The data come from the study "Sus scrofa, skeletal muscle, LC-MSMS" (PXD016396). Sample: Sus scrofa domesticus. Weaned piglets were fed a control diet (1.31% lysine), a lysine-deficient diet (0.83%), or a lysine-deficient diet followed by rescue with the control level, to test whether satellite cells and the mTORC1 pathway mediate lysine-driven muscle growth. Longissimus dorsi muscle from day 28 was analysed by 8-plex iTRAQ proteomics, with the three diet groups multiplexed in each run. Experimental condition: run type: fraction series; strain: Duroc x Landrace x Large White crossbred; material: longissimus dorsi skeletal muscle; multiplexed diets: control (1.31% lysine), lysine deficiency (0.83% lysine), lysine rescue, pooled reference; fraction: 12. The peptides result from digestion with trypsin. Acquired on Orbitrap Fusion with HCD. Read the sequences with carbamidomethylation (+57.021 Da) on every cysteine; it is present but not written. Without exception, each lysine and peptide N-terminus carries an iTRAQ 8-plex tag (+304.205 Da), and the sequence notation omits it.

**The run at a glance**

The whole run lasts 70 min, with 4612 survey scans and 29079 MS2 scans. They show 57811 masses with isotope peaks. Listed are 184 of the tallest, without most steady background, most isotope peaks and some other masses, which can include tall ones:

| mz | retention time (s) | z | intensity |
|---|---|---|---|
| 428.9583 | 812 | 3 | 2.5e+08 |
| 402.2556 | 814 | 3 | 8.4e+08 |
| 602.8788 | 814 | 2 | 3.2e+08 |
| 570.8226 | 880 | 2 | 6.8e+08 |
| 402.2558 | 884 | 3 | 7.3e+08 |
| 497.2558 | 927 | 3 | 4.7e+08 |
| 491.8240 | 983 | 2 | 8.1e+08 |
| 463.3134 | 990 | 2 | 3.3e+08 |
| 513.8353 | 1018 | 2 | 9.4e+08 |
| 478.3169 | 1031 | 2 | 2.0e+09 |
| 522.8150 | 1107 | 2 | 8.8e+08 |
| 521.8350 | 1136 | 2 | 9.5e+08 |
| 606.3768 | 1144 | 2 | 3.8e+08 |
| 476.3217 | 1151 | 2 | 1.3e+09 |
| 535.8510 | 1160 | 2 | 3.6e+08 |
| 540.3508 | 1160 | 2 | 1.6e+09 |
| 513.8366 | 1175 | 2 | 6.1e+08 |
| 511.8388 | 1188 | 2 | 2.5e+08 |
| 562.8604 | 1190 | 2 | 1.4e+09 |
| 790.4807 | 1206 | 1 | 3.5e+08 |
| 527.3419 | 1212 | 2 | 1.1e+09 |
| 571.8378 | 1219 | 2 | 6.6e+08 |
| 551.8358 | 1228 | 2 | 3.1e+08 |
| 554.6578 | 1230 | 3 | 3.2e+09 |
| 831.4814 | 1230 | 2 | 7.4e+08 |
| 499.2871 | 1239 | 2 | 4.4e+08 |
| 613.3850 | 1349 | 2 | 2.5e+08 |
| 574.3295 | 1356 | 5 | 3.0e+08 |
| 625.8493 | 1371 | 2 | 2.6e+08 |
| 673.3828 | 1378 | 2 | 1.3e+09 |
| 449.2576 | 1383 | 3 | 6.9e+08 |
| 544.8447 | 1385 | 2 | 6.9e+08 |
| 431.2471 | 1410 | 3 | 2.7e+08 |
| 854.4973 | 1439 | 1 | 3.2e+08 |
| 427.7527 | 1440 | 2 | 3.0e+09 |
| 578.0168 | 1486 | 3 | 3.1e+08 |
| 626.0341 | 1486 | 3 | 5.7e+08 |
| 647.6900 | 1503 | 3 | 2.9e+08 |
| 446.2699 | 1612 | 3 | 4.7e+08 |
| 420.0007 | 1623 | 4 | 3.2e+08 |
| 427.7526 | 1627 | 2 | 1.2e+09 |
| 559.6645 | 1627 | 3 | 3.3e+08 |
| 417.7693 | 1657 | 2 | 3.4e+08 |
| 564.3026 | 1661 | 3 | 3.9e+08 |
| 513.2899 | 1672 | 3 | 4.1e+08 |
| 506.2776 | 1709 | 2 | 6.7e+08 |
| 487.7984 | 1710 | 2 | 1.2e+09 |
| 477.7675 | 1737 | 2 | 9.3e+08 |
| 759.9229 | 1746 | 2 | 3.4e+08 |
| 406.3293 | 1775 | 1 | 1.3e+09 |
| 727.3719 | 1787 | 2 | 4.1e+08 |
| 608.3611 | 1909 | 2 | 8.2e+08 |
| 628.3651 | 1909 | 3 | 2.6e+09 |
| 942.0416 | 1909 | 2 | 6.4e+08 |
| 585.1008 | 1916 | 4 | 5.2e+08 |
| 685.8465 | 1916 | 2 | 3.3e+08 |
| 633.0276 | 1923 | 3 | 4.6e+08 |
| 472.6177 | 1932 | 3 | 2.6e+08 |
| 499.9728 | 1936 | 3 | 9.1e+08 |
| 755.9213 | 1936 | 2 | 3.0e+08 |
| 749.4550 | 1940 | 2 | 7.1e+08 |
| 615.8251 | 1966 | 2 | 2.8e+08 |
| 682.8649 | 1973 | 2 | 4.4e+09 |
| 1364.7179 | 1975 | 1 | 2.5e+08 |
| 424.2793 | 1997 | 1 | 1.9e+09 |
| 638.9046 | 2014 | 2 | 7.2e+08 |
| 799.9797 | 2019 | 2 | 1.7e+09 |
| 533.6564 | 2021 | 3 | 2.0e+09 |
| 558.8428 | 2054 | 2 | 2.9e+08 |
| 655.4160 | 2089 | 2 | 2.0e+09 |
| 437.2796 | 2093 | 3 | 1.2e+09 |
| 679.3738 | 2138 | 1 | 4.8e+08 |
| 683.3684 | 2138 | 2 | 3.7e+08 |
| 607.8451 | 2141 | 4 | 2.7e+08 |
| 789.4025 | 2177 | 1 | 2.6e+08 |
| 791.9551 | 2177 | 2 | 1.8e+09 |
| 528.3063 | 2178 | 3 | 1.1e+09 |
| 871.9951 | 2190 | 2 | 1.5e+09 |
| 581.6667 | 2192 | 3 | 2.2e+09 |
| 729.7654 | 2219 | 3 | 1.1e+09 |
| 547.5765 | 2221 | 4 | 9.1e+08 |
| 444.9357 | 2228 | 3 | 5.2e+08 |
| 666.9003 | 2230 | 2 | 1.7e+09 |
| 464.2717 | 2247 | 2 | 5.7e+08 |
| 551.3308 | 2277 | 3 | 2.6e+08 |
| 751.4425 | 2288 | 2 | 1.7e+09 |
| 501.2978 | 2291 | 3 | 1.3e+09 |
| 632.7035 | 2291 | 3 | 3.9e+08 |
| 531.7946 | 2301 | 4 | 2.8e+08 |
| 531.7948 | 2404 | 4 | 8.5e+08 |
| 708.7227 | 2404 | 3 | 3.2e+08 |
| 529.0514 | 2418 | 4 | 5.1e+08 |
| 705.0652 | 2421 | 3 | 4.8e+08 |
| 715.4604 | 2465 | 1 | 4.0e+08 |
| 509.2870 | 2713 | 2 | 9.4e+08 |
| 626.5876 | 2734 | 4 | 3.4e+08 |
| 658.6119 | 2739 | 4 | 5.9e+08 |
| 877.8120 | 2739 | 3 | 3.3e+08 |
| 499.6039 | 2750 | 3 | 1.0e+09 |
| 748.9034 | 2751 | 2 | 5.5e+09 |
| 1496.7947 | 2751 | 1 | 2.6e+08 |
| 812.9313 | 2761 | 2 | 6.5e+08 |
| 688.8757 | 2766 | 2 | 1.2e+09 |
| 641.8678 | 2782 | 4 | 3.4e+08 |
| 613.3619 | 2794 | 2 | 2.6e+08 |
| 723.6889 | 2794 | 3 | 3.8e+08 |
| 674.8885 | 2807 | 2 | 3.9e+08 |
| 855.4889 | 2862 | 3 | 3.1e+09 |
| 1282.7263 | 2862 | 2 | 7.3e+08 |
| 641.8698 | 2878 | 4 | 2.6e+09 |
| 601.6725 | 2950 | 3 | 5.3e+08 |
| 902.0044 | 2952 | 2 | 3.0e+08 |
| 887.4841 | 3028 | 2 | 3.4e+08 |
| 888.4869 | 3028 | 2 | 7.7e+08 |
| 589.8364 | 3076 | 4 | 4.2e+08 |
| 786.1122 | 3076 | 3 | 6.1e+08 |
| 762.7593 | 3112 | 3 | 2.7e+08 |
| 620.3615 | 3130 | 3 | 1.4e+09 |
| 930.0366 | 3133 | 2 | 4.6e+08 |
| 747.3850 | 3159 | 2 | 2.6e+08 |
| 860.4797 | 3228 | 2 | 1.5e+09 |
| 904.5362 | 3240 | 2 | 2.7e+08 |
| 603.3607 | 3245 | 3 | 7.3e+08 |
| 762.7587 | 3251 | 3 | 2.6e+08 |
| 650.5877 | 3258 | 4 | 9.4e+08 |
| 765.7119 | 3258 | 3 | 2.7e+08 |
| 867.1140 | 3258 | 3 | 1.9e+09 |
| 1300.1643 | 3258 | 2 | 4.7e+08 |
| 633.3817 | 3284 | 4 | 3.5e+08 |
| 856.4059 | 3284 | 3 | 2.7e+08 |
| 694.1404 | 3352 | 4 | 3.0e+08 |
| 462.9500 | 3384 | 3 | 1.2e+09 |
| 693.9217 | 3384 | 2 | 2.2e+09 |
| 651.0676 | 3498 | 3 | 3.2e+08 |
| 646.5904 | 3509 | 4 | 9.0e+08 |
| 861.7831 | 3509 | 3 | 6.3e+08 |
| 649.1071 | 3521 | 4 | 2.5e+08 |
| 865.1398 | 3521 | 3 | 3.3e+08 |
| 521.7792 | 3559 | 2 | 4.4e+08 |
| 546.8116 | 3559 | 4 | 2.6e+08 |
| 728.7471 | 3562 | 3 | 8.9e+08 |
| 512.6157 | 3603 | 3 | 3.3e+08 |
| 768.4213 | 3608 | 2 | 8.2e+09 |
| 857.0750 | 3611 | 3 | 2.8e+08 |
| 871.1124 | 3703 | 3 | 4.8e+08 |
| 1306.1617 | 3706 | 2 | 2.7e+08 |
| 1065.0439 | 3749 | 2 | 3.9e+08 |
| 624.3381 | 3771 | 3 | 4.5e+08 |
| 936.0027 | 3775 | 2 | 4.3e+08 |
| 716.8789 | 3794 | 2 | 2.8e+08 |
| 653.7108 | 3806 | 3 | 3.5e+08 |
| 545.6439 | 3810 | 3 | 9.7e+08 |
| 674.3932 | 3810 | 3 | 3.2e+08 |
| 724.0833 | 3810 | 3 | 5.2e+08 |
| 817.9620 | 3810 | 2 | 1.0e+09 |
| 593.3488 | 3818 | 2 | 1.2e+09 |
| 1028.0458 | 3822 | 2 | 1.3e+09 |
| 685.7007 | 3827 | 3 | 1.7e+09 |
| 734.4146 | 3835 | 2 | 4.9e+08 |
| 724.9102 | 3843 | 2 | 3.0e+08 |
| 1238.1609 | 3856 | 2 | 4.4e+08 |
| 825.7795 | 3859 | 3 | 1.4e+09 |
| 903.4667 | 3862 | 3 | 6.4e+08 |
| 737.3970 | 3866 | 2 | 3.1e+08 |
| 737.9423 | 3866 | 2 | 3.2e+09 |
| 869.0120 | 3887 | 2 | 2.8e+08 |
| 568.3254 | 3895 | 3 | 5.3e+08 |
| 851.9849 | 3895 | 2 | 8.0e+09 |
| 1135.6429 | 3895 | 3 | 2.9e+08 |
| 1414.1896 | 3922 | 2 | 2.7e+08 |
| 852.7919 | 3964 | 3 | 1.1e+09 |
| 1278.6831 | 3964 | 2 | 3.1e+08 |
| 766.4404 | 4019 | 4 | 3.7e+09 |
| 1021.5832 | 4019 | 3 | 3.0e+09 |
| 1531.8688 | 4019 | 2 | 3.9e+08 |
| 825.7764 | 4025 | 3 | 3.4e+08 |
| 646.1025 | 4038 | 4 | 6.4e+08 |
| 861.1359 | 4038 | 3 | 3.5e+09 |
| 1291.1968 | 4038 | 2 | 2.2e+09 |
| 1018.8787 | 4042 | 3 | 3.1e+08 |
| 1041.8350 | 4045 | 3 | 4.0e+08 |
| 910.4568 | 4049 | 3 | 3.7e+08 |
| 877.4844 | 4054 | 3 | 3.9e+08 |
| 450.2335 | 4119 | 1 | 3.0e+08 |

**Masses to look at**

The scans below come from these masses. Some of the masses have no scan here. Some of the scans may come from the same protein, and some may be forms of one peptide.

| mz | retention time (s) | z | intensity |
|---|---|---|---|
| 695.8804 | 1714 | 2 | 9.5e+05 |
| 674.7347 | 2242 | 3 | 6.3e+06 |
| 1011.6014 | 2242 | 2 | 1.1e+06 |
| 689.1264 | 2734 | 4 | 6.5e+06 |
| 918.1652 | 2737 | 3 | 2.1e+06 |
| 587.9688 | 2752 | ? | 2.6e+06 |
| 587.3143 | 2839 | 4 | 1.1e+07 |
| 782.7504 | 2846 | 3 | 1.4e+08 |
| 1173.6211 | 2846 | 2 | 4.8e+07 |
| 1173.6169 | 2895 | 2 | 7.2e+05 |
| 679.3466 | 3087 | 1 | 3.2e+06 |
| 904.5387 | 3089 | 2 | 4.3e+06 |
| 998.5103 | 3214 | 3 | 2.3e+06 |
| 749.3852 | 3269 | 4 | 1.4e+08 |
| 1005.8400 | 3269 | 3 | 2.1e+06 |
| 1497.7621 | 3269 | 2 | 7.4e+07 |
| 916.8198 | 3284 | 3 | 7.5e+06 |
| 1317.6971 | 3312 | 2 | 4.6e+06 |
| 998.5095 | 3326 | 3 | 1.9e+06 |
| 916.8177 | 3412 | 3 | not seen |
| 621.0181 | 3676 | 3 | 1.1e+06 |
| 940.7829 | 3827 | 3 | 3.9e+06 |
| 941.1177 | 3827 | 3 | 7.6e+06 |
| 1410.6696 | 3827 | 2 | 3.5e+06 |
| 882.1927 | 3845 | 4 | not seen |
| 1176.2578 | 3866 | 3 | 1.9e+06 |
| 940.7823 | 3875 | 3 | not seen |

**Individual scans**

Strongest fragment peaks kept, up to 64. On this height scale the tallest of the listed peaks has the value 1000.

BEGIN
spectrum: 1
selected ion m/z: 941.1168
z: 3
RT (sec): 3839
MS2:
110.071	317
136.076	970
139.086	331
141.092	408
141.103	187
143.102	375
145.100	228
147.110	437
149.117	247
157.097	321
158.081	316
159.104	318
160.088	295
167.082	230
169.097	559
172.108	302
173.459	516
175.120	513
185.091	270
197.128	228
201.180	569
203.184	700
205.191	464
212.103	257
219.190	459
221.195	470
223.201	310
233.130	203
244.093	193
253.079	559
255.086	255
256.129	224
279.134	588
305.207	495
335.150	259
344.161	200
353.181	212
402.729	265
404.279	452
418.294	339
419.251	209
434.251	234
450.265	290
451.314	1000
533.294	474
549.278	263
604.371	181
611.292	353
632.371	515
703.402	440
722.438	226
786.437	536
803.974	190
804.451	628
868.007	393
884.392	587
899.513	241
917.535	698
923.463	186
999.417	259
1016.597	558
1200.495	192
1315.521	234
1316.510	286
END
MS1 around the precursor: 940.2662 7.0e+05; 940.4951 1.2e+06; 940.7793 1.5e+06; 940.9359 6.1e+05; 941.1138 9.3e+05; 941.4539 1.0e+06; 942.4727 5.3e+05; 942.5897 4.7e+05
Leading candidate: NNVATLVFN[Deamidated]QVDSNDSGEYICR via the M+1 peak (55%) / NNVATLVFNQVDSNDSGEYICR via the M+2 peak (20%) / NNVATLVFNQ[Deamidated]VDSNDSGEYICR via the M+1 peak (10%)
Source protein: Titin (A0A480SN35)
Ions assigned (top candidate):
  136.08 imm Y
  175.12 y(1)
  335.15 y(2)
  419.25 b(1)
  533.29 b(2)
  604.37 a(3)
  611.29 y(4)
  632.37 b(3)
  703.40 b(4)
  786.44 b(5)-H2O
  804.45 b(5)
  884.39 y(7)
  899.51 b(6)-H2O
  917.54 b(6)
  999.42 y(8)
  1016.60 b(7)
  1200.50 y(10)
  1315.52 y(11)

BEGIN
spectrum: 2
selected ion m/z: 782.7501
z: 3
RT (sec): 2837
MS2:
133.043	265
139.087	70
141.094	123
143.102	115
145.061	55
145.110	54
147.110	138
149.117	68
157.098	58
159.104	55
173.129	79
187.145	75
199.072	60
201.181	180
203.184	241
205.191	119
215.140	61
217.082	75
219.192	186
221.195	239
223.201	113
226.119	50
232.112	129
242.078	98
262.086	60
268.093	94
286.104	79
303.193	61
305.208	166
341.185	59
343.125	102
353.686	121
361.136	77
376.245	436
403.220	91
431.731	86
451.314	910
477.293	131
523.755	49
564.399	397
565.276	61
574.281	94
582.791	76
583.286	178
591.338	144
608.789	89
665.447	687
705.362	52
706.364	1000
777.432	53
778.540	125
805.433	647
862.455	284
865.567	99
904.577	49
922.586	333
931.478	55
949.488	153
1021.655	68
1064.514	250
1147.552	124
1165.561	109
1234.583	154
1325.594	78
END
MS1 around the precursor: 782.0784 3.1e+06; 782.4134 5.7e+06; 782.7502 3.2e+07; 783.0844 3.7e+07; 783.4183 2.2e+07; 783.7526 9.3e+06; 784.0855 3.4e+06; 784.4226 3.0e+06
Leading candidate: ATNDVGSDTCVGSITLK (99%)
Source protein: Titin (A0A480SN35)
Ions assigned:
  133.04 imm C(cam)
  145.06 int GS
  157.10 int VG
  187.15 int IT-CO
  199.07 int DT-H2O
  215.14 int IT
  217.08 int DT
  262.09 int TC
  361.14 int GSDT
  376.25 b(1)
  451.31 y(1)
  477.29 b(2)
  564.40 y(2)
  591.34 b(3)
  665.45 y(3)
  706.36 b(4)
  778.54 y(4)
  805.43 b(5)
  862.46 b(6)
  865.57 y(5)
  904.58 y(6)-H2O
  922.59 y(6)
  931.48 b(7)-H2O
  949.49 b(7)
  1021.66 y(7)
  1064.51 b(8)
  1147.55 b(9)-H2O
  1165.56 b(9)
  1325.59 b(10)

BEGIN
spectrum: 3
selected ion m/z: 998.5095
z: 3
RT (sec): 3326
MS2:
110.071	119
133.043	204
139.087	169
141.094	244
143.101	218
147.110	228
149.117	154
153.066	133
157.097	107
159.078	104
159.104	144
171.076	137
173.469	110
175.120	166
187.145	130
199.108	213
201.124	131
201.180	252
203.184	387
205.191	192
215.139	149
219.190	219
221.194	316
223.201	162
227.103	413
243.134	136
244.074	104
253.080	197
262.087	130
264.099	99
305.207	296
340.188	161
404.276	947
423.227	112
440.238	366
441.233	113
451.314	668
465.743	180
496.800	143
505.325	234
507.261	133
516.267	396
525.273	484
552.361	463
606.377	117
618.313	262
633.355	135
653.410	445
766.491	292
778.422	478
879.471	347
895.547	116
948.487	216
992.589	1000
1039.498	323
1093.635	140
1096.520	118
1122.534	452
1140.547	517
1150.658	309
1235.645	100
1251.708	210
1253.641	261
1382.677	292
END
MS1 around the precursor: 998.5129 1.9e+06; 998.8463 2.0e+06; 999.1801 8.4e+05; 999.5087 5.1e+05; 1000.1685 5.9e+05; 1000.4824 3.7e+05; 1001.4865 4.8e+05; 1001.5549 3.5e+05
Leading candidate: VTTGDTCTLECTVTGTPELTTK (99%)
Source protein: Titin (A0A480SN35)
Ions assigned:
  133.04 imm C(cam)
  187.15 int TL-CO
  199.11 int TP
  201.12 int TV
  215.14 int TL
  227.10 int PE
  243.13 int LE
  244.07 int TC-H2O
  262.09 int TC
  340.19 int PEL
  404.28 b(1)
  441.23 int TPEL
  451.31 y(1)
  496.80 y(6)++
  505.33 b(2)
  552.36 y(2)
  606.38 b(3)
  653.41 y(3)
  766.49 y(4)
  778.42 b(5)
  879.47 b(6)
  895.55 y(5)
  992.59 y(6)
  1039.50 b(7)
  1093.64 y(7)
  1122.53 b(8)-H2O
  1140.55 b(8)
  1150.66 y(8)
  1235.65 b(9)-H2O
  1251.71 y(9)
  1253.64 b(9)
  1382.68 b(10)

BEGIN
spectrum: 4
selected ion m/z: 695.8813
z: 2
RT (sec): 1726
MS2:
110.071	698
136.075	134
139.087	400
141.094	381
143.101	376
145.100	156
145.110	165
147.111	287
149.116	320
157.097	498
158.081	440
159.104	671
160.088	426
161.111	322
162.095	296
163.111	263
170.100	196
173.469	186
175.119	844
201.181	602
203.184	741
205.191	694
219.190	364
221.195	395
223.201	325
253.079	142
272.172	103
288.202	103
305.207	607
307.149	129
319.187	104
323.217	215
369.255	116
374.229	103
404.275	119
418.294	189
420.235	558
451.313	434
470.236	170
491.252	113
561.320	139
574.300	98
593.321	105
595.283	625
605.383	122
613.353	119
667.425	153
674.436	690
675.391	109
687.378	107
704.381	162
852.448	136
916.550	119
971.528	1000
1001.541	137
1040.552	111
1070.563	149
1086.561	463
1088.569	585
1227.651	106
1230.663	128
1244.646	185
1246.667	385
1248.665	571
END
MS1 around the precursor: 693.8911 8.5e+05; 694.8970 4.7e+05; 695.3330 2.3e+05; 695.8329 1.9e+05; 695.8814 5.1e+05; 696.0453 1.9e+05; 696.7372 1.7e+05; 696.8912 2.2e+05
Leading candidate: N[Deamidated]GINISPSQR (99%)
Source protein: Titin (A0A480SN35)
Ions assigned:
  175.12 y(1)
  420.24 b(1)
  470.24 y(4)-NH3
  574.30 y(5)
  687.38 y(6)
  704.38 b(4)
  971.53 y(9)
  1001.54 b(7)
  1070.56 b(8)-H2O
  1088.57 b(8)

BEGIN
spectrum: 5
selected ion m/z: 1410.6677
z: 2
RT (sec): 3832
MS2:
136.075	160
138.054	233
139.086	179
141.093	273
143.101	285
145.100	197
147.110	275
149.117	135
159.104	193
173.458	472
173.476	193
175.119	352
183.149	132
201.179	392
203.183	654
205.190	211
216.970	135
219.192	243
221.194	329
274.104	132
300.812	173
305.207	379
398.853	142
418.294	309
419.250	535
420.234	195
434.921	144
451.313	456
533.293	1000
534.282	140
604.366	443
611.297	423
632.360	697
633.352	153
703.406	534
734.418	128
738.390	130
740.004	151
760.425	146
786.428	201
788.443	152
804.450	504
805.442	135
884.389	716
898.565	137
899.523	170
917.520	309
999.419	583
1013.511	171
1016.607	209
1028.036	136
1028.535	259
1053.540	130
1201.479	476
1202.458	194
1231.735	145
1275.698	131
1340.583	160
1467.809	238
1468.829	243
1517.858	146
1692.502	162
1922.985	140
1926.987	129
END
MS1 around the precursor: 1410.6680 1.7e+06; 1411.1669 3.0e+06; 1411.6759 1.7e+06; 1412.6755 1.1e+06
Leading candidate: NNVATLVFNQVDSN[Deamidated]DSGEYICR (90%)
Source protein: Titin (A0A480SN35)
Ions assigned:
  136.08 imm Y
  175.12 y(1)
  274.10 int SGE
  419.25 b(1)
  533.29 b(2)
  604.37 a(3)
  611.30 y(4)
  632.36 b(3)
  703.41 b(4)
  786.43 b(5)-H2O
  804.45 b(5)
  884.39 y(7)
  899.52 b(6)-H2O
  917.52 b(6)
  999.42 y(8)
  1016.61 b(7)
  1201.48 y(10)

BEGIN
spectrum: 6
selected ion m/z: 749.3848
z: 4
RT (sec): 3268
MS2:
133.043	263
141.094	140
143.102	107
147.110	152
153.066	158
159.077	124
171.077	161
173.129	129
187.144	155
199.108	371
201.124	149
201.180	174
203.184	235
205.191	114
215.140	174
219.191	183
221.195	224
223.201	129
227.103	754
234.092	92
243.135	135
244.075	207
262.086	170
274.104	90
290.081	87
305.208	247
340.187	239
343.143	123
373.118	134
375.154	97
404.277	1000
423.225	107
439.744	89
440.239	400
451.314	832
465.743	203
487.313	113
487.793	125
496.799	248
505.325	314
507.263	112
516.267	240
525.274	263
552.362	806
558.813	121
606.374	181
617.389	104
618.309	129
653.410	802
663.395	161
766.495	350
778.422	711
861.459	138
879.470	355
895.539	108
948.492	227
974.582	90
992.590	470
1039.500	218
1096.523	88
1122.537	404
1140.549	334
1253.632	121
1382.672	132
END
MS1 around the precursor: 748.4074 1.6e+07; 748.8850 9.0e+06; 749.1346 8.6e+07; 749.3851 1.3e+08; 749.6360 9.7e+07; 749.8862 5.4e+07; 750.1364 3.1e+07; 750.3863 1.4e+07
Leading candidate: VTTGDTCTLECTVTGTPELTTK via the M+1 peak (99%)
Source protein: Titin (A0A480SN35)
Ions assigned:
  133.04 imm C(cam)
  159.08 int TG
  173.13 int TV-CO
  187.14 int TL-CO
  199.11 int TP
  201.12 int TV
  215.14 int TL
  227.10 int PE
  234.09 int TC-CO
  243.14 int LE
  244.08 int TC-H2O
  262.09 int TC
  274.10 int TGD
  290.08 int EC
  340.19 int PEL
  404.28 b(1)
  451.31 y(1)
  487.31 b(2)-H2O
  487.79 y(6)-H2O++
  496.80 y(6)++
  505.33 b(2)
  552.36 y(2)
  606.37 b(3)
  653.41 y(3)
  663.40 b(4)
  766.50 y(4)
  778.42 b(5)
  861.46 b(6)-H2O
  879.47 b(6)
  895.54 y(5)
  974.58 y(6)-H2O
  992.59 y(6)
  1039.50 b(7)
  1122.54 b(8)-H2O
  1140.55 b(8)
  1253.63 b(9)
  1382.67 b(10)

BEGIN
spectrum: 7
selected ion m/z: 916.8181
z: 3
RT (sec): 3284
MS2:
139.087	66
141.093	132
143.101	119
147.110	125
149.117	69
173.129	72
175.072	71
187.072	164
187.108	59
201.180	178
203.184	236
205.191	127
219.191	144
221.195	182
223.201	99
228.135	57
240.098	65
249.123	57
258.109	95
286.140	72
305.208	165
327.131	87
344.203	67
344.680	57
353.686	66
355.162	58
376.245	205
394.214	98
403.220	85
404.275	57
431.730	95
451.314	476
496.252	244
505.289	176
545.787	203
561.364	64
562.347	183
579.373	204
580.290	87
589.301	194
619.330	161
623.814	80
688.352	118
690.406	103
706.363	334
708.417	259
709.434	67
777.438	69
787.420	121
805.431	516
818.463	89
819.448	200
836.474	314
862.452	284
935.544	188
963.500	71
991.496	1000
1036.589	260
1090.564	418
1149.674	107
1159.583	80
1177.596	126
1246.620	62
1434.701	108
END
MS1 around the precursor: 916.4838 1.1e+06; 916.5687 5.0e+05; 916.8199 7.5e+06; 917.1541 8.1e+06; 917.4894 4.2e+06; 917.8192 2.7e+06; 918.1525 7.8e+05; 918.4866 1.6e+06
Leading candidate: AENSVGEVSSSTFLTVQEQK (99%)
Source protein: Titin (A0A480SN35)
Ions assigned:
  175.07 int SS
  187.07 int GE
  187.11 int SV
  228.14 int VQ
  240.10 int QE-H2O
  249.12 int TF
  258.11 int QE
  286.14 int VGE
  376.25 b(1)
  451.31 y(1)
  505.29 b(2)
  561.36 y(2)-H2O
  562.35 y(2)-NH3
  579.37 y(2)
  619.33 b(3)
  688.35 b(4)-H2O
  690.41 y(3)-H2O
  706.36 b(4)
  708.42 y(3)
  777.44 a(5)
  787.42 b(5)-H2O
  805.43 b(5)
  818.46 y(4)-H2O
  819.45 y(4)-NH3
  836.47 y(4)
  862.45 b(6)
  935.54 y(5)
  963.50 y(15)-H2O++
  991.50 b(7)
  1036.59 y(6)
  1090.56 b(8)
  1149.67 y(7)
  1159.58 b(9)-H2O
  1177.60 b(9)
  1246.62 b(10)-H2O
  1434.70 b(12)-H2O

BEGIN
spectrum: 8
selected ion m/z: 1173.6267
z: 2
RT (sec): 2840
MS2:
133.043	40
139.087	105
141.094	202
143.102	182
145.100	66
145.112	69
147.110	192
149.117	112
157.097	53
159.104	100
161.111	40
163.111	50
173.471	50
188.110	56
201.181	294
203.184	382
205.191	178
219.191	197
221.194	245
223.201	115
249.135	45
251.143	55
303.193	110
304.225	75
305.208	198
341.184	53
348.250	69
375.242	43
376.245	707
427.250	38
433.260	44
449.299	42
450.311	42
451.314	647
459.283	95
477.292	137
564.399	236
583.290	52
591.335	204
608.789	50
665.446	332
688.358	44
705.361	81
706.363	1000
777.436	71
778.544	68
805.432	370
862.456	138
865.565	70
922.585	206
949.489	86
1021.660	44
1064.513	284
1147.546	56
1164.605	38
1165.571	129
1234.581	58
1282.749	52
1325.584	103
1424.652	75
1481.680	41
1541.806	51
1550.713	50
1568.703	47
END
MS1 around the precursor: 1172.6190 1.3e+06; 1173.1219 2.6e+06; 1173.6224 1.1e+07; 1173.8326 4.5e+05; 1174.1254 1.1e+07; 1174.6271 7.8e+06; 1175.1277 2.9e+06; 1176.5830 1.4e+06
The same neutral mass as scan 2, at another charge and at about the same time. The peaks in common include that scan's b(10), y(1), y(2), y(3), y(4), y(5), y(6) and y(7).
Leading candidate: ATNDVGSDTCVGSITLK (99%)
Source protein: Titin (A0A480SN35)
Ions assigned:
  133.04 imm C(cam)
  157.10 int VG
  348.25 a(1)
  376.25 b(1)
  449.30 a(2)
  451.31 y(1)
  459.28 b(2)-H2O
  477.29 b(2)
  564.40 y(2)
  591.34 b(3)
  665.45 y(3)
  688.36 b(4)-H2O
  706.36 b(4)
  777.44 a(5)
  778.54 y(4)
  805.43 b(5)
  862.46 b(6)
  865.57 y(5)
  922.59 y(6)
  949.49 b(7)
  1021.66 y(7)
  1064.51 b(8)
  1147.55 b(9)-H2O
  1164.61 prec-H2O++
  1165.57 b(9)
  1282.75 y(9)
  1325.58 b(10)
  1424.65 b(11)
  1481.68 b(12)
  1541.81 y(12)
  1550.71 b(13)-H2O
  1568.70 b(13)

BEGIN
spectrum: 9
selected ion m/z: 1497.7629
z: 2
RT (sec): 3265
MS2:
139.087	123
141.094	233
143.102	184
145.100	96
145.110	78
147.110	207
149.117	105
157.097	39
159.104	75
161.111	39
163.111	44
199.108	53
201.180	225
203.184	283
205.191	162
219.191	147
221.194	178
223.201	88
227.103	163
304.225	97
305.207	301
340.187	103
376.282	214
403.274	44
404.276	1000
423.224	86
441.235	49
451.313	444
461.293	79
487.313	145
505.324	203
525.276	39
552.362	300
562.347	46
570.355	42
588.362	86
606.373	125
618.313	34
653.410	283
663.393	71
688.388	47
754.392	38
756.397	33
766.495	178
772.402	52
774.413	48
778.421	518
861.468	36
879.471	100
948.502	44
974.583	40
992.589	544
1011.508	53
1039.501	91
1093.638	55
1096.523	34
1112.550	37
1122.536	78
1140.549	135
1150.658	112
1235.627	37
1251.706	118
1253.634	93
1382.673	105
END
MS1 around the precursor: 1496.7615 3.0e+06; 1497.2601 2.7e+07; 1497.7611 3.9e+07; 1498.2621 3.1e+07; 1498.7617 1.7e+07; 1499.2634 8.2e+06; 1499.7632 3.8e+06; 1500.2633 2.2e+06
Leading candidate: VTTGDTCTLECTVTGTPELTTK via the M+1 peak (99%)
Source protein: Titin (A0A480SN35)
Ions assigned:
  199.11 int TP
  227.10 int PE
  340.19 int PEL
  376.28 a(1)
  404.28 b(1)
  441.24 int TPEL
  451.31 y(1)
  487.31 b(2)-H2O
  505.32 b(2)
  552.36 y(2)
  588.36 b(3)-H2O
  606.37 b(3)
  653.41 y(3)
  663.39 b(4)
  766.50 y(4)
  778.42 b(5)
  861.47 b(6)-H2O
  879.47 b(6)
  974.58 y(6)-H2O
  992.59 y(6)
  1011.51 a(7)
  1039.50 b(7)
  1093.64 y(7)
  1112.55 a(8)
  1122.54 b(8)-H2O
  1140.55 b(8)
  1150.66 y(8)
  1235.63 b(9)-H2O
  1251.71 y(9)
  1253.63 b(9)
  1382.67 b(10)

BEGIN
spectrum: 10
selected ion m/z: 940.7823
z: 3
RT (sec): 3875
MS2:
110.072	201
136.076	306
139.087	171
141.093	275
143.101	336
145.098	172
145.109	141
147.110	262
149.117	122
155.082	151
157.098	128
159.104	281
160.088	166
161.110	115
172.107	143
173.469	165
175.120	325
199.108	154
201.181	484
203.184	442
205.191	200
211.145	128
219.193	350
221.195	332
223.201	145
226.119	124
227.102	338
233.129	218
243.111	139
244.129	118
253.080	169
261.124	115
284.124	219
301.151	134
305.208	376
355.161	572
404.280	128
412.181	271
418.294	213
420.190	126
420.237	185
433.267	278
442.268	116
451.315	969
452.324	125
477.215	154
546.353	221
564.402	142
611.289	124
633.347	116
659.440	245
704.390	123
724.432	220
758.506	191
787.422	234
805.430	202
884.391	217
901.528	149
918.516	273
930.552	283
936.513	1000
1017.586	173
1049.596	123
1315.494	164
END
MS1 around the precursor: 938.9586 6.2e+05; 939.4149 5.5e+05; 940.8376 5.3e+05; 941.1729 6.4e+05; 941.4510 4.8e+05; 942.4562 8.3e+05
The same neutral mass as scan 5, at another charge. A modification may sit on another residue here, which would move the fragments between the two sites. Recurring here: scan 5's y(1), y(4) and y(7).
Leading candidate: N[Deamidated]NVATLVFNQVDSNDSGEYICR (90%)
Source protein: Titin (A0A480SN35)
Ions assigned:
  136.08 imm Y
  175.12 y(1)
  420.24 b(1)
  611.29 y(4)
  633.35 b(3)
  704.39 b(4)
  787.42 b(5)-H2O
  805.43 b(5)
  884.39 y(7)
  918.52 b(6)
  1017.59 b(7)

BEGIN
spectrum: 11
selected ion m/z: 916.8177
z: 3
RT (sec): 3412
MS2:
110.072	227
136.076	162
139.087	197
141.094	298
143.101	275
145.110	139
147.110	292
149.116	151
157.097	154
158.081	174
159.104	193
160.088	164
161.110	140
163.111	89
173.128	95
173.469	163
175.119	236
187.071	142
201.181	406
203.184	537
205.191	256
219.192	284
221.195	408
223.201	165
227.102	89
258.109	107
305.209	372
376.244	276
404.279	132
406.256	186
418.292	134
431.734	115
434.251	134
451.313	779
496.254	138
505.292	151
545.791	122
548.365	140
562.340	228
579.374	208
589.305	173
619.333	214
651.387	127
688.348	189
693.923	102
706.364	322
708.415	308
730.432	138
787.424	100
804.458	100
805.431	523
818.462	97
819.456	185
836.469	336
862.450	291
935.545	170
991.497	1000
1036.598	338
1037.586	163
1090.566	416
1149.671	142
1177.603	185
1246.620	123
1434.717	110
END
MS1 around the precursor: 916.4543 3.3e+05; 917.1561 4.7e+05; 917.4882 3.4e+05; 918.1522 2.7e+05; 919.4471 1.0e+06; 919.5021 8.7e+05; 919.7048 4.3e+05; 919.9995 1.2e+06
Same precursor as scan 7, but 2 min later. The peaks in common include scan 7's b(9), y(1), y(2), y(3), y(4), y(5), y(6) and y(7).
Leading candidate: AENSVGEVSSSTFLTVQEQK (99%)
Source protein: Titin (A0A480SN35)
Ions assigned:
  157.10 int VG
  187.07 int GE
  258.11 int QE
  305.21 tag ion
  376.24 b(1)
  451.31 y(1)
  505.29 b(2)
  562.34 y(2)-NH3
  579.37 y(2)
  619.33 b(3)
  688.35 b(4)-H2O
  706.36 b(4)
  708.42 y(3)
  787.42 b(5)-H2O
  805.43 b(5)
  818.46 y(4)-H2O
  819.46 y(4)-NH3
  836.47 y(4)
  862.45 b(6)
  935.55 y(5)
  991.50 b(7)
  1036.60 y(6)
  1090.57 b(8)
  1149.67 y(7)
  1177.60 b(9)
  1246.62 b(10)-H2O
  1434.72 b(12)-H2O

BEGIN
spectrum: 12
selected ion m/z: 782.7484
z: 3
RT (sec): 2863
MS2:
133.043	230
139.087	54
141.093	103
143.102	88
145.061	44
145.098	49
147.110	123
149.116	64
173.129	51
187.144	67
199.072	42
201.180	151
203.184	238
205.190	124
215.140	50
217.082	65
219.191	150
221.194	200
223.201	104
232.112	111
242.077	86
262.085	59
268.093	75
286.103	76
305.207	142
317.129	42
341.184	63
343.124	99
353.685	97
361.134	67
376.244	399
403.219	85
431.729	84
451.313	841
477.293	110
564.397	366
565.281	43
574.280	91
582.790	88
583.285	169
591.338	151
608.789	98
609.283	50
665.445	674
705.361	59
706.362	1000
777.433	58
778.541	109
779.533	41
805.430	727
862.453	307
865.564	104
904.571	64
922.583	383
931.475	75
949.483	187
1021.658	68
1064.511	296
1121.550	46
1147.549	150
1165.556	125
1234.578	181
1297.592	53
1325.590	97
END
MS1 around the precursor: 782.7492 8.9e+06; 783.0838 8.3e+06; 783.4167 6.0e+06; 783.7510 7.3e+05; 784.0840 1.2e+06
Same precursor as scan 2 and at about the same time. The peaks in common include scan 2's b(9), b(10), y(1), y(2), y(3), y(5), y(6) and y(7).
Leading candidate: ATNDVGSDTCVGSITLK (99%)
Source protein: Titin (A0A480SN35)
Ions assigned:
  133.04 imm C(cam)
  145.06 int GS
  199.07 int DT-H2O
  217.08 int DT
  262.09 int TC
  361.13 int GSDT
  376.24 b(1)
  451.31 y(1)
  477.29 b(2)
  564.40 y(2)
  591.34 b(3)
  665.45 y(3)
  706.36 b(4)
  777.43 a(5)
  805.43 b(5)
  862.45 b(6)
  865.56 y(5)
  904.57 y(6)-H2O
  922.58 y(6)
  931.48 b(7)-H2O
  949.48 b(7)
  1021.66 y(7)
  1064.51 b(8)
  1147.55 b(9)-H2O
  1165.56 b(9)
  1297.59 a(10)
  1325.59 b(10)

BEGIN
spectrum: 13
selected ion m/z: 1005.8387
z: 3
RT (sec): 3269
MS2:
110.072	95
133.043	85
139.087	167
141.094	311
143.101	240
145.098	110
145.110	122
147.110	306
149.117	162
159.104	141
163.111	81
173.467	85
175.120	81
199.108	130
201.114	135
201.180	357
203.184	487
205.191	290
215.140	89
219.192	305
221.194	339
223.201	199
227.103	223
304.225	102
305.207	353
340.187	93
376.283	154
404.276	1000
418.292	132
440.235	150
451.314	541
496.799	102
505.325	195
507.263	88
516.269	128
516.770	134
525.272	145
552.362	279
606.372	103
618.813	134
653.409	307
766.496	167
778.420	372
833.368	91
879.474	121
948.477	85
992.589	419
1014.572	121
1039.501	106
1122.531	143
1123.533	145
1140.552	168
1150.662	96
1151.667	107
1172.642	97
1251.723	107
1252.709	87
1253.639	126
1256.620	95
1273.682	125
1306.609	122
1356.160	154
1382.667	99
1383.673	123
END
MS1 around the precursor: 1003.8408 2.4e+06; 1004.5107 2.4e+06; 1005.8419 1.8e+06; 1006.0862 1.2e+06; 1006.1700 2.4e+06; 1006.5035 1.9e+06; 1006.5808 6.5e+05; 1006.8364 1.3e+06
Relative to scan 3, the neutral mass is about 21.99 Da heavier. Recurring here: that scan's y(1), y(2), y(3), y(4), y(6), y(6)++, y(8) and y(9).
Leading candidate: VTTGDTCTLECTVTGTPELTTK plus a sodium ion in place of a proton (+21.982 Da), site not determined (90%)
Source protein: Titin (A0A480SN35)
Ions assigned:
  133.04 imm C(cam)
  340.19 int PEL
  376.28 a(1)
  404.28 b(1)
  451.31 y(1)
  496.80 y(6)++
  505.33 b(2)
  552.36 y(2)
  606.37 b(3)
  653.41 y(3)
  766.50 y(4)
  778.42 b(5)
  879.47 b(6)
  992.59 y(6)
  1039.50 b(7)
  1122.53 b(8)-H2O
  1123.53 b(8)-H2O iso1
  1140.55 b(8)
  1150.66 y(8)
  1151.67 y(8) iso1
  1251.72 y(9)
  1253.64 b(9)
  1306.61 y(21)++

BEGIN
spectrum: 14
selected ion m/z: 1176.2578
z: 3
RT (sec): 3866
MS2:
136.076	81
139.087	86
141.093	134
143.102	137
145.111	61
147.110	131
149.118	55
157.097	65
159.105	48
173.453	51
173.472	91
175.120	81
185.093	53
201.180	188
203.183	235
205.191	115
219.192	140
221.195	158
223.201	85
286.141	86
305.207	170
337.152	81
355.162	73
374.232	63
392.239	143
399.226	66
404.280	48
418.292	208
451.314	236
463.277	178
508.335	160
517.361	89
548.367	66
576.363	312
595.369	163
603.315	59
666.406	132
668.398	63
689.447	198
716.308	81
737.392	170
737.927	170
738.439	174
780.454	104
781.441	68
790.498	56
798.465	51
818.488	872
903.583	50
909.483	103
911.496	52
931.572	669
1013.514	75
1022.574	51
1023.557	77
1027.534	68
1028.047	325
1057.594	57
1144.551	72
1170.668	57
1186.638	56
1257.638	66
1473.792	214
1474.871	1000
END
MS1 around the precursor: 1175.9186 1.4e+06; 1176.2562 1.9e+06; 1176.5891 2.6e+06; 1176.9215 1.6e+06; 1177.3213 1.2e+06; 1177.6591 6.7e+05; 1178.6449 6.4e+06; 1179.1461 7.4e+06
Leading candidate: SAILEIPSSTVEDAGQYNCYIENASGK via the M+2 peak (85%) / SAILEIPSSTVEDAGQYN[Deamidated]CYIENASGK via the M+1 peak (10%)
Source protein: Titin (A0A480SN35)
Ions assigned (top candidate):
  136.08 imm Y
  392.24 b(1)
  451.31 y(1)
  463.28 b(2)
  508.34 y(2)
  548.37 a(3)
  576.36 b(3)
  595.37 y(3)
  666.41 y(4)
  689.45 b(4)
  780.45 y(5)
  790.50 a(5)
  818.49 b(5)
  903.58 a(6)
  909.48 y(6)
  931.57 b(6)
  1022.57 y(7)

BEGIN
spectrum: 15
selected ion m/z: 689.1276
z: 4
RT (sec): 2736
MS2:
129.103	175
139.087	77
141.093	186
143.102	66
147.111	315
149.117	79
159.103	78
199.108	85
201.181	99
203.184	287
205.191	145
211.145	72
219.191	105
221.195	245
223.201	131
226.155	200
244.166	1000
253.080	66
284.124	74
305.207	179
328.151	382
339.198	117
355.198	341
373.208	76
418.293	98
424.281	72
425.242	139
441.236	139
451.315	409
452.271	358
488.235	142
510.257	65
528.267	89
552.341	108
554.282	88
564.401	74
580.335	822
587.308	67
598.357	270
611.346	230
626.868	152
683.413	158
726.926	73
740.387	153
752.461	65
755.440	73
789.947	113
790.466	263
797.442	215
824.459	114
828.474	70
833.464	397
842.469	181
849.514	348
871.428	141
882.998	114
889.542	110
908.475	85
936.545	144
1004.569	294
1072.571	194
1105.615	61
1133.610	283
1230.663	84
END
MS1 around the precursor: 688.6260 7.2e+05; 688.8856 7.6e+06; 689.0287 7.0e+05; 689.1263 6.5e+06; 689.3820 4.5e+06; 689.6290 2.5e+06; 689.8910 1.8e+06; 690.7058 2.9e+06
Leading candidate: LKETN[Deamidated]GLSGSSVVMECK via the M+1 peak (75%) / anything else (25%)
Source protein: Titin (A0A480SN35), if the peptide is right
Ions assigned:
  373.21 int SSVV
  418.29 b(1)
  451.32 y(1)
  598.36 b(5)++
  611.35 y(2)
  626.87 b(6)++
  683.41 b(7)++
  726.93 b(8)++
  740.39 y(3)
  755.44 b(9)++
  789.95 b(10)-H2O++
  833.46 b(11)-H2O++
  842.47 b(11)++
  871.43 y(4)
  883.00 b(12)-H2O++

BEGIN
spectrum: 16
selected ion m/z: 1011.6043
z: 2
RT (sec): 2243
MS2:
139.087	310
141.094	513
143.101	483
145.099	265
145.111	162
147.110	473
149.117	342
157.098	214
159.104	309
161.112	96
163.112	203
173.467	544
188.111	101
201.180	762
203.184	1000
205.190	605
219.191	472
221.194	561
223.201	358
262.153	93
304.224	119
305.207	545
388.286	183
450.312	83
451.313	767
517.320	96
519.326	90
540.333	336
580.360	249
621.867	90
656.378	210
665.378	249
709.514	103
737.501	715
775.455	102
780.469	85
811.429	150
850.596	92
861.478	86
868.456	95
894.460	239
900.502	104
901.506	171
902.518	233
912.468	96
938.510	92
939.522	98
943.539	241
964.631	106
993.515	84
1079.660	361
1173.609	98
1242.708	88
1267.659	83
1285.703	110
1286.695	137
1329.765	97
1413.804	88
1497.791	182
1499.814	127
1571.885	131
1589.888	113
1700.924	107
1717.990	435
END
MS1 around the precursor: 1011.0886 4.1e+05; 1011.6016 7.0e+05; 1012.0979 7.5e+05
Leading candidate: KLNDYSIEK (99%)
Source protein: Titin (A0A480SN35)
Ions assigned:
  451.31 y(1)
  540.33 b(4)++
  580.36 y(2)
  621.87 b(5)++
  656.38 b(6)-H2O++
  665.38 b(6)++
  709.51 a(1)
  737.50 b(1)
  780.47 y(4)
  850.60 b(2)
  943.54 y(5)
  964.63 b(3)
  1079.66 b(4)
  1242.71 b(5)
  1267.66 y(8)-H2O
  1285.70 y(8)
  1329.77 b(6)
  1571.89 b(8)

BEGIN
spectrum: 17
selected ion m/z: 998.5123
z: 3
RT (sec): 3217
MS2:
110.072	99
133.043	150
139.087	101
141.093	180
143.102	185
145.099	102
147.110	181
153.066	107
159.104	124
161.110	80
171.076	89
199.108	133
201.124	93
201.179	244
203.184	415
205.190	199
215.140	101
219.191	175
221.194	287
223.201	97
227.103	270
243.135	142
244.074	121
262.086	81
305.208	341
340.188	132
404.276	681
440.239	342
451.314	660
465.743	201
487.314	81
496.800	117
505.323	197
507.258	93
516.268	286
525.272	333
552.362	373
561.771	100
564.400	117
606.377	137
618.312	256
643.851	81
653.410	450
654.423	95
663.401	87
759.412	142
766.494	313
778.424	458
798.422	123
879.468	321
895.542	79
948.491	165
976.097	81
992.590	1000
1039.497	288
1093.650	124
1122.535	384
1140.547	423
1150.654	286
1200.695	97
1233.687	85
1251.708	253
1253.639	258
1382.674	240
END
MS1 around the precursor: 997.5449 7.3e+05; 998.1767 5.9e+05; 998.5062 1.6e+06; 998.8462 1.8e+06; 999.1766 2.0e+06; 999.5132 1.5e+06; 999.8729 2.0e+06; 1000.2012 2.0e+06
The same precursor as scan 3, but 2 min earlier. Recurring here: scan 3's y(3), y(4), y(5), y(6), y(6)++, y(7), y(8) and y(9).
Leading candidate: VTTGDTCTLECTVTGTPELTTK (99%)
Source protein: Titin (A0A480SN35)
Ions assigned:
  133.04 imm C(cam)
  199.11 int TP
  201.12 int TV
  215.14 int TL
  227.10 int PE
  243.14 int LE
  244.07 int TC-H2O
  262.09 int TC
  340.19 int PEL
  404.28 b(1)
  451.31 y(1)
  487.31 b(2)-H2O
  496.80 y(6)++
  505.32 b(2)
  552.36 y(2)
  606.38 b(3)
  653.41 y(3)
  663.40 b(4)
  766.49 y(4)
  778.42 b(5)
  879.47 b(6)
  895.54 y(5)
  992.59 y(6)
  1039.50 b(7)
  1093.65 y(7)
  1122.54 b(8)-H2O
  1140.55 b(8)
  1150.65 y(8)
  1233.69 y(9)-H2O
  1251.71 y(9)
  1253.64 b(9)
  1382.67 b(10)

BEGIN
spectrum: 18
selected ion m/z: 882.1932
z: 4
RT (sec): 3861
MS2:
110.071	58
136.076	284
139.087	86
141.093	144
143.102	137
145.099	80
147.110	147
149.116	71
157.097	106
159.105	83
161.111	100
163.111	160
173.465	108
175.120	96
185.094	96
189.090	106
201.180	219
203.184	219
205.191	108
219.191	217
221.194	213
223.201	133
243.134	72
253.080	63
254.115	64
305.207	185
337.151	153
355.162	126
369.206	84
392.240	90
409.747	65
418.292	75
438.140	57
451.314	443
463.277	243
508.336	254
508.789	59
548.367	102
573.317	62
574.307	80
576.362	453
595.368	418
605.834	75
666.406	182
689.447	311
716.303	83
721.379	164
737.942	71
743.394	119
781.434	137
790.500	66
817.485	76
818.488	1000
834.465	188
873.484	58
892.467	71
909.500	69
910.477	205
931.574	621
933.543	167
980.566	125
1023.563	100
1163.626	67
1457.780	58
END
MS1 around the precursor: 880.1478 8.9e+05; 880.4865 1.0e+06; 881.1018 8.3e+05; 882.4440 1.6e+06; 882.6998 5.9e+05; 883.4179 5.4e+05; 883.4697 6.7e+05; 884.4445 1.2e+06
Leading candidate: SAILEIPSSTVEDAGQYNCYIEN[Deamidated]ASGK (99%)
Source protein: Titin (A0A480SN35)
Ions assigned:
  136.08 imm Y
  243.13 int LE
  392.24 b(1)
  438.14 int YNC
  451.31 y(1)
  463.28 b(2)
  508.34 y(2)
  548.37 a(3)
  576.36 b(3)
  595.37 y(3)
  666.41 y(4)
  689.45 b(4)
  781.43 y(5)
  818.49 b(5)
  892.47 y(6)-H2O
  910.48 y(6)
  931.57 b(6)
  1023.56 y(7)

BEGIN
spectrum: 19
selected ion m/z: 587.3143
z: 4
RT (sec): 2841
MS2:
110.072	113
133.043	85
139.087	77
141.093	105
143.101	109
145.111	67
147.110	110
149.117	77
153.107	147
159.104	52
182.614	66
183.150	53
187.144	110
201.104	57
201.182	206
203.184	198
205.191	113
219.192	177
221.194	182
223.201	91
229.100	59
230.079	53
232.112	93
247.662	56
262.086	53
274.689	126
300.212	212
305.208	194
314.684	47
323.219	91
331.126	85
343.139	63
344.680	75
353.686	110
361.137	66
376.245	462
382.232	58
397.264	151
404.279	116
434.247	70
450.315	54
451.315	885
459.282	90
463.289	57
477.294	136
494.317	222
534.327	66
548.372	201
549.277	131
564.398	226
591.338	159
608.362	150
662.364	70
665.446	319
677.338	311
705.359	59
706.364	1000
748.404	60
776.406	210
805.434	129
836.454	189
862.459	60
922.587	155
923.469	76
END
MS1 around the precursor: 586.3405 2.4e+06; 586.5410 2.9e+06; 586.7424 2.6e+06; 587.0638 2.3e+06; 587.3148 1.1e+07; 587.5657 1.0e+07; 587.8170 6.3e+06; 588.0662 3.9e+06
The same neutral mass as scan 2, in a different charge state and at about the same time. The peaks in common include scan 2's b(3), b(4), b(5), b(6), y(1), y(2), y(3) and y(6).
Leading candidate: ATNDVGSDTCVGSITLK (99%)
Source protein: Titin (A0A480SN35)
Ions assigned:
  133.04 imm C(cam)
  376.25 b(1)
  451.32 y(1)
  459.28 b(2)-H2O
  477.29 b(2)
  564.40 y(2)
  591.34 b(3)
  665.45 y(3)
  706.36 b(4)
  805.43 b(5)
  862.46 b(6)
  922.59 y(6)

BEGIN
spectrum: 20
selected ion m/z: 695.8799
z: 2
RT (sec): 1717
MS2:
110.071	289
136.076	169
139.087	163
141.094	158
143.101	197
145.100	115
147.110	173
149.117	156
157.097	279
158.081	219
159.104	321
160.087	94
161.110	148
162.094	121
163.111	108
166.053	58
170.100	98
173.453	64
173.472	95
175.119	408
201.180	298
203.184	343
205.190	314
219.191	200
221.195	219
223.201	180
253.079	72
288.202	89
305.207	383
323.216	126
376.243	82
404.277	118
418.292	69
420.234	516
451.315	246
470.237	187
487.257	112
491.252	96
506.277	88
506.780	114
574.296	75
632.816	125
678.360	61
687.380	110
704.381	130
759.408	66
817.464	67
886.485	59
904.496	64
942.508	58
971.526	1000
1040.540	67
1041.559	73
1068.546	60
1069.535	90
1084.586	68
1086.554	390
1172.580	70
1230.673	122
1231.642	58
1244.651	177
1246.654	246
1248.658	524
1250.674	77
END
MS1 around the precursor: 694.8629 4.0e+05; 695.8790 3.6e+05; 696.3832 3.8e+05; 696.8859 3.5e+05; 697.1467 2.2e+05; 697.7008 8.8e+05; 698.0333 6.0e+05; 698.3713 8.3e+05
Same precursor as scan 4 and at about the same time. Recurring here: that scan's b(1), b(4), y(1), y(5), y(6) and y(9).
Leading candidate: N[Deamidated]GINISPSQR (99%)
Source protein: Titin (A0A480SN35)
Ions assigned:
  175.12 y(1)
  420.23 b(1)
  470.24 y(4)-NH3
  487.26 y(4)
  574.30 y(5)
  687.38 y(6)
  704.38 b(4)
  817.46 b(5)
  886.49 b(6)-H2O
  904.50 b(6)
  971.53 y(9)

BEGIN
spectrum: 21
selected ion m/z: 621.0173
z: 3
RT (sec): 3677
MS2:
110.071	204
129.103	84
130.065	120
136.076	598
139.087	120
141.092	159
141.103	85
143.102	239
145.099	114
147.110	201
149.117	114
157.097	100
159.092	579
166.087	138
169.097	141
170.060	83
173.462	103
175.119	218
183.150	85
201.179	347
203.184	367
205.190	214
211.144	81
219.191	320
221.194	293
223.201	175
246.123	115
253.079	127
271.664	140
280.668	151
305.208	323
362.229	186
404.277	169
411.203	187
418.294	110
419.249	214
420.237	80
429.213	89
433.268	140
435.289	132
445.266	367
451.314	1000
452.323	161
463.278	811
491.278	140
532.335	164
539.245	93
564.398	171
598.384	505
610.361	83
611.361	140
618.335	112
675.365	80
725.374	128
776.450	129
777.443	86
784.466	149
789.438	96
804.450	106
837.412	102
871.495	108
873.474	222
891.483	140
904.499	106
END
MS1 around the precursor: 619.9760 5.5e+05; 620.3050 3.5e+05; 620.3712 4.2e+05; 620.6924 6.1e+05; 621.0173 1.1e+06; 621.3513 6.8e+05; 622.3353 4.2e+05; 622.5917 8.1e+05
Leading candidate: GTPPFSVSWFK (99%)
Source protein: Titin (A0A480SN35)
Ions assigned:
  159.09 imm W
  362.23 b(1)
  429.21 int PPFS
  435.29 a(2)
  445.27 b(2)-H2O
  451.31 y(1)
  463.28 b(2)
  532.34 a(3)
  598.38 y(2)
  784.47 y(3)
  804.45 b(5)
  871.50 y(4)
  873.47 b(6)-H2O
  891.48 b(6)

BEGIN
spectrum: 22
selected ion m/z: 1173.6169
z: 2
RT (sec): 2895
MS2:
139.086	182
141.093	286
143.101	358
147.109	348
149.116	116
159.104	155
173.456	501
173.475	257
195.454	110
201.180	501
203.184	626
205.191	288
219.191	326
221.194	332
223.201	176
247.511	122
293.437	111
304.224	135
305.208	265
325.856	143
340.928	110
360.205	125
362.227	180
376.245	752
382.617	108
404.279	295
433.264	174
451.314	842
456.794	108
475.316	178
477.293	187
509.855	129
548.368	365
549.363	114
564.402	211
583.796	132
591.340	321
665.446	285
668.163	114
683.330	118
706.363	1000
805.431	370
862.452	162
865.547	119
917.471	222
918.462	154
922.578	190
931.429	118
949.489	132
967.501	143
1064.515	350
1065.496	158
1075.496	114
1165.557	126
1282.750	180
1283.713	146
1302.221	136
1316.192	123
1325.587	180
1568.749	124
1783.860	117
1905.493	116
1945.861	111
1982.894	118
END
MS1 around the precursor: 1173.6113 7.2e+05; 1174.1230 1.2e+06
Same neutral mass as scan 12, at another charge. Recurring here: that scan's b(8), b(9), b(10), y(1), y(2), y(3), y(5) and y(6).
Leading candidate: ATNDVGSDTCVGSITLK (99%)
Source protein: Titin (A0A480SN35)
Ions assigned:
  305.21 tag ion
  376.25 b(1)
  451.31 y(1)
  477.29 b(2)
  564.40 y(2)
  591.34 b(3)
  665.45 y(3)
  706.36 b(4)
  805.43 b(5)
  862.45 b(6)
  865.55 y(5)
  922.58 y(6)
  949.49 b(7)
  1064.52 b(8)
  1165.56 b(9)
  1282.75 y(9)
  1325.59 b(10)

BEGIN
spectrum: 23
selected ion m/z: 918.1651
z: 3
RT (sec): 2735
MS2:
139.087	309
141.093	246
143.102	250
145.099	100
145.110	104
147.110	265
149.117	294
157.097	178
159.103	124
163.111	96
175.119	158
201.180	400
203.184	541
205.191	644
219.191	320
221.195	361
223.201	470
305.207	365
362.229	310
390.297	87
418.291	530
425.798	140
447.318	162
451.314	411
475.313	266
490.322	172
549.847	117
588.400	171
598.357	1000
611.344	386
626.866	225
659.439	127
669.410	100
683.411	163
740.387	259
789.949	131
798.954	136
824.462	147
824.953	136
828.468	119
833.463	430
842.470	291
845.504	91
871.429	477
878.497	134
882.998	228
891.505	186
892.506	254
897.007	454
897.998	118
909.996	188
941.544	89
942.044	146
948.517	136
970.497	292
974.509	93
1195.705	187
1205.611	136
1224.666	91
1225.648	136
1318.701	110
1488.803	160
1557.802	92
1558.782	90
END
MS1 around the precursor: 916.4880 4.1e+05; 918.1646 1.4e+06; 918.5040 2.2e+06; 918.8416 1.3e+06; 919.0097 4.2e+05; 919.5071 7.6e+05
Leading candidate: LKETN[Deamidated]GLSGSSVVMECK (98%)
Source protein: Titin (A0A480SN35)
Ions assigned:
  390.30 a(1)
  418.29 b(1)
  425.80 b(2)++
  451.31 y(1)
  490.32 b(3)++
  598.36 b(5)++
  611.34 y(2)
  626.87 b(6)++
  683.41 b(7)++
  740.39 y(3)
  789.95 b(10)-H2O++
  798.95 b(10)++
  833.46 b(11)-H2O++
  842.47 b(11)++
  871.43 y(4)
  883.00 b(12)-H2O++
  941.54 b(13)++
  942.04 b(13)++ iso1
  970.50 y(5)
  1195.71 b(5)
  1557.80 y(12)

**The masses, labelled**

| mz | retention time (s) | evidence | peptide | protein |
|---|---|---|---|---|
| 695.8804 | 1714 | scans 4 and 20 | N[Deamidated]GINISPSQR | Titin (A0A480SN35) |
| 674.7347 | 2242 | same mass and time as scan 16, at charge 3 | KLNDYSIEK | Titin (A0A480SN35) |
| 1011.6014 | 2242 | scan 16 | KLNDYSIEK | Titin (A0A480SN35) |
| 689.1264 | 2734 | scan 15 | LKETN[Deamidated]GLSGSSVVMECK via the M+1 peak (uncertain) | Titin (A0A480SN35), if the peptide is right |
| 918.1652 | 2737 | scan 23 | LKETN[Deamidated]GLSGSSVVMECK | Titin (A0A480SN35) |
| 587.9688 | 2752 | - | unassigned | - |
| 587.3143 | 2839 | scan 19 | ATNDVGSDTCVGSITLK | Titin (A0A480SN35) |
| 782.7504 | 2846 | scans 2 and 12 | ATNDVGSDTCVGSITLK | Titin (A0A480SN35) |
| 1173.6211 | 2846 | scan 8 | ATNDVGSDTCVGSITLK | Titin (A0A480SN35) |
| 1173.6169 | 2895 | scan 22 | ATNDVGSDTCVGSITLK | Titin (A0A480SN35) |
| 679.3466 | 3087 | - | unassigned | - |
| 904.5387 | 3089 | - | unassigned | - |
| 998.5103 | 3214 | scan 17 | VTTGDTCTLECTVTGTPELTTK | Titin (A0A480SN35) |
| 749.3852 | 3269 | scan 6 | VTTGDTCTLECTVTGTPELTTK via the M+1 peak | Titin (A0A480SN35) |
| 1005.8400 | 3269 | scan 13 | VTTGDTCTLECTVTGTPELTTK with a sodium ion in place of a proton (+21.982 Da) (unlocalised) | Titin (A0A480SN35) |
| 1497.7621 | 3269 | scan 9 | VTTGDTCTLECTVTGTPELTTK via the M+1 peak | Titin (A0A480SN35) |
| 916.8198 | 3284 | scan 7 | AENSVGEVSSSTFLTVQEQK | Titin (A0A480SN35) |
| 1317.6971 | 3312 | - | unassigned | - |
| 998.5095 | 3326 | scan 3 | VTTGDTCTLECTVTGTPELTTK | Titin (A0A480SN35) |
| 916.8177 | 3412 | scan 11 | AENSVGEVSSSTFLTVQEQK | Titin (A0A480SN35) |
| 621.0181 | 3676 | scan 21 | GTPPFSVSWFK | Titin (A0A480SN35) |
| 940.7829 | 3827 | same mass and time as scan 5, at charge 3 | NNVATLVFNQVDSN[Deamidated]DSGEYICR | Titin (A0A480SN35) |
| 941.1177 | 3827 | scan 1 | NNVATLVFN[Deamidated]QVDSNDSGEYICR via the M+1 peak (uncertain) | Titin (A0A480SN35) |
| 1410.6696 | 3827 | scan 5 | NNVATLVFNQVDSN[Deamidated]DSGEYICR | Titin (A0A480SN35) |
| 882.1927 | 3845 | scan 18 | SAILEIPSSTVEDAGQYNCYIEN[Deamidated]ASGK | Titin (A0A480SN35) |
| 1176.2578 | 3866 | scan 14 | SAILEIPSSTVEDAGQYNCYIENASGK via the M+2 peak | Titin (A0A480SN35) |
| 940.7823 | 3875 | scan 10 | N[Deamidated]NVATLVFNQVDSNDSGEYICR | Titin (A0A480SN35) |

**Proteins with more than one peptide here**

- Scans 1, 2, 3, 4, 5, 6, 7, 8, 9, 10, 11, 12, 13, 14, 16, 17, 18, 19, 20, 21, 22 and 23: 9 peptides of Titin (A0A480SN35). These scans cover residues 2940-2956, 3064-3085, 3155-3171, 3267-3277, 3340-3348, 3371-3380, 3389-3415 and 3480-3521 of its 28113 residues. Scan 15 may belong here too.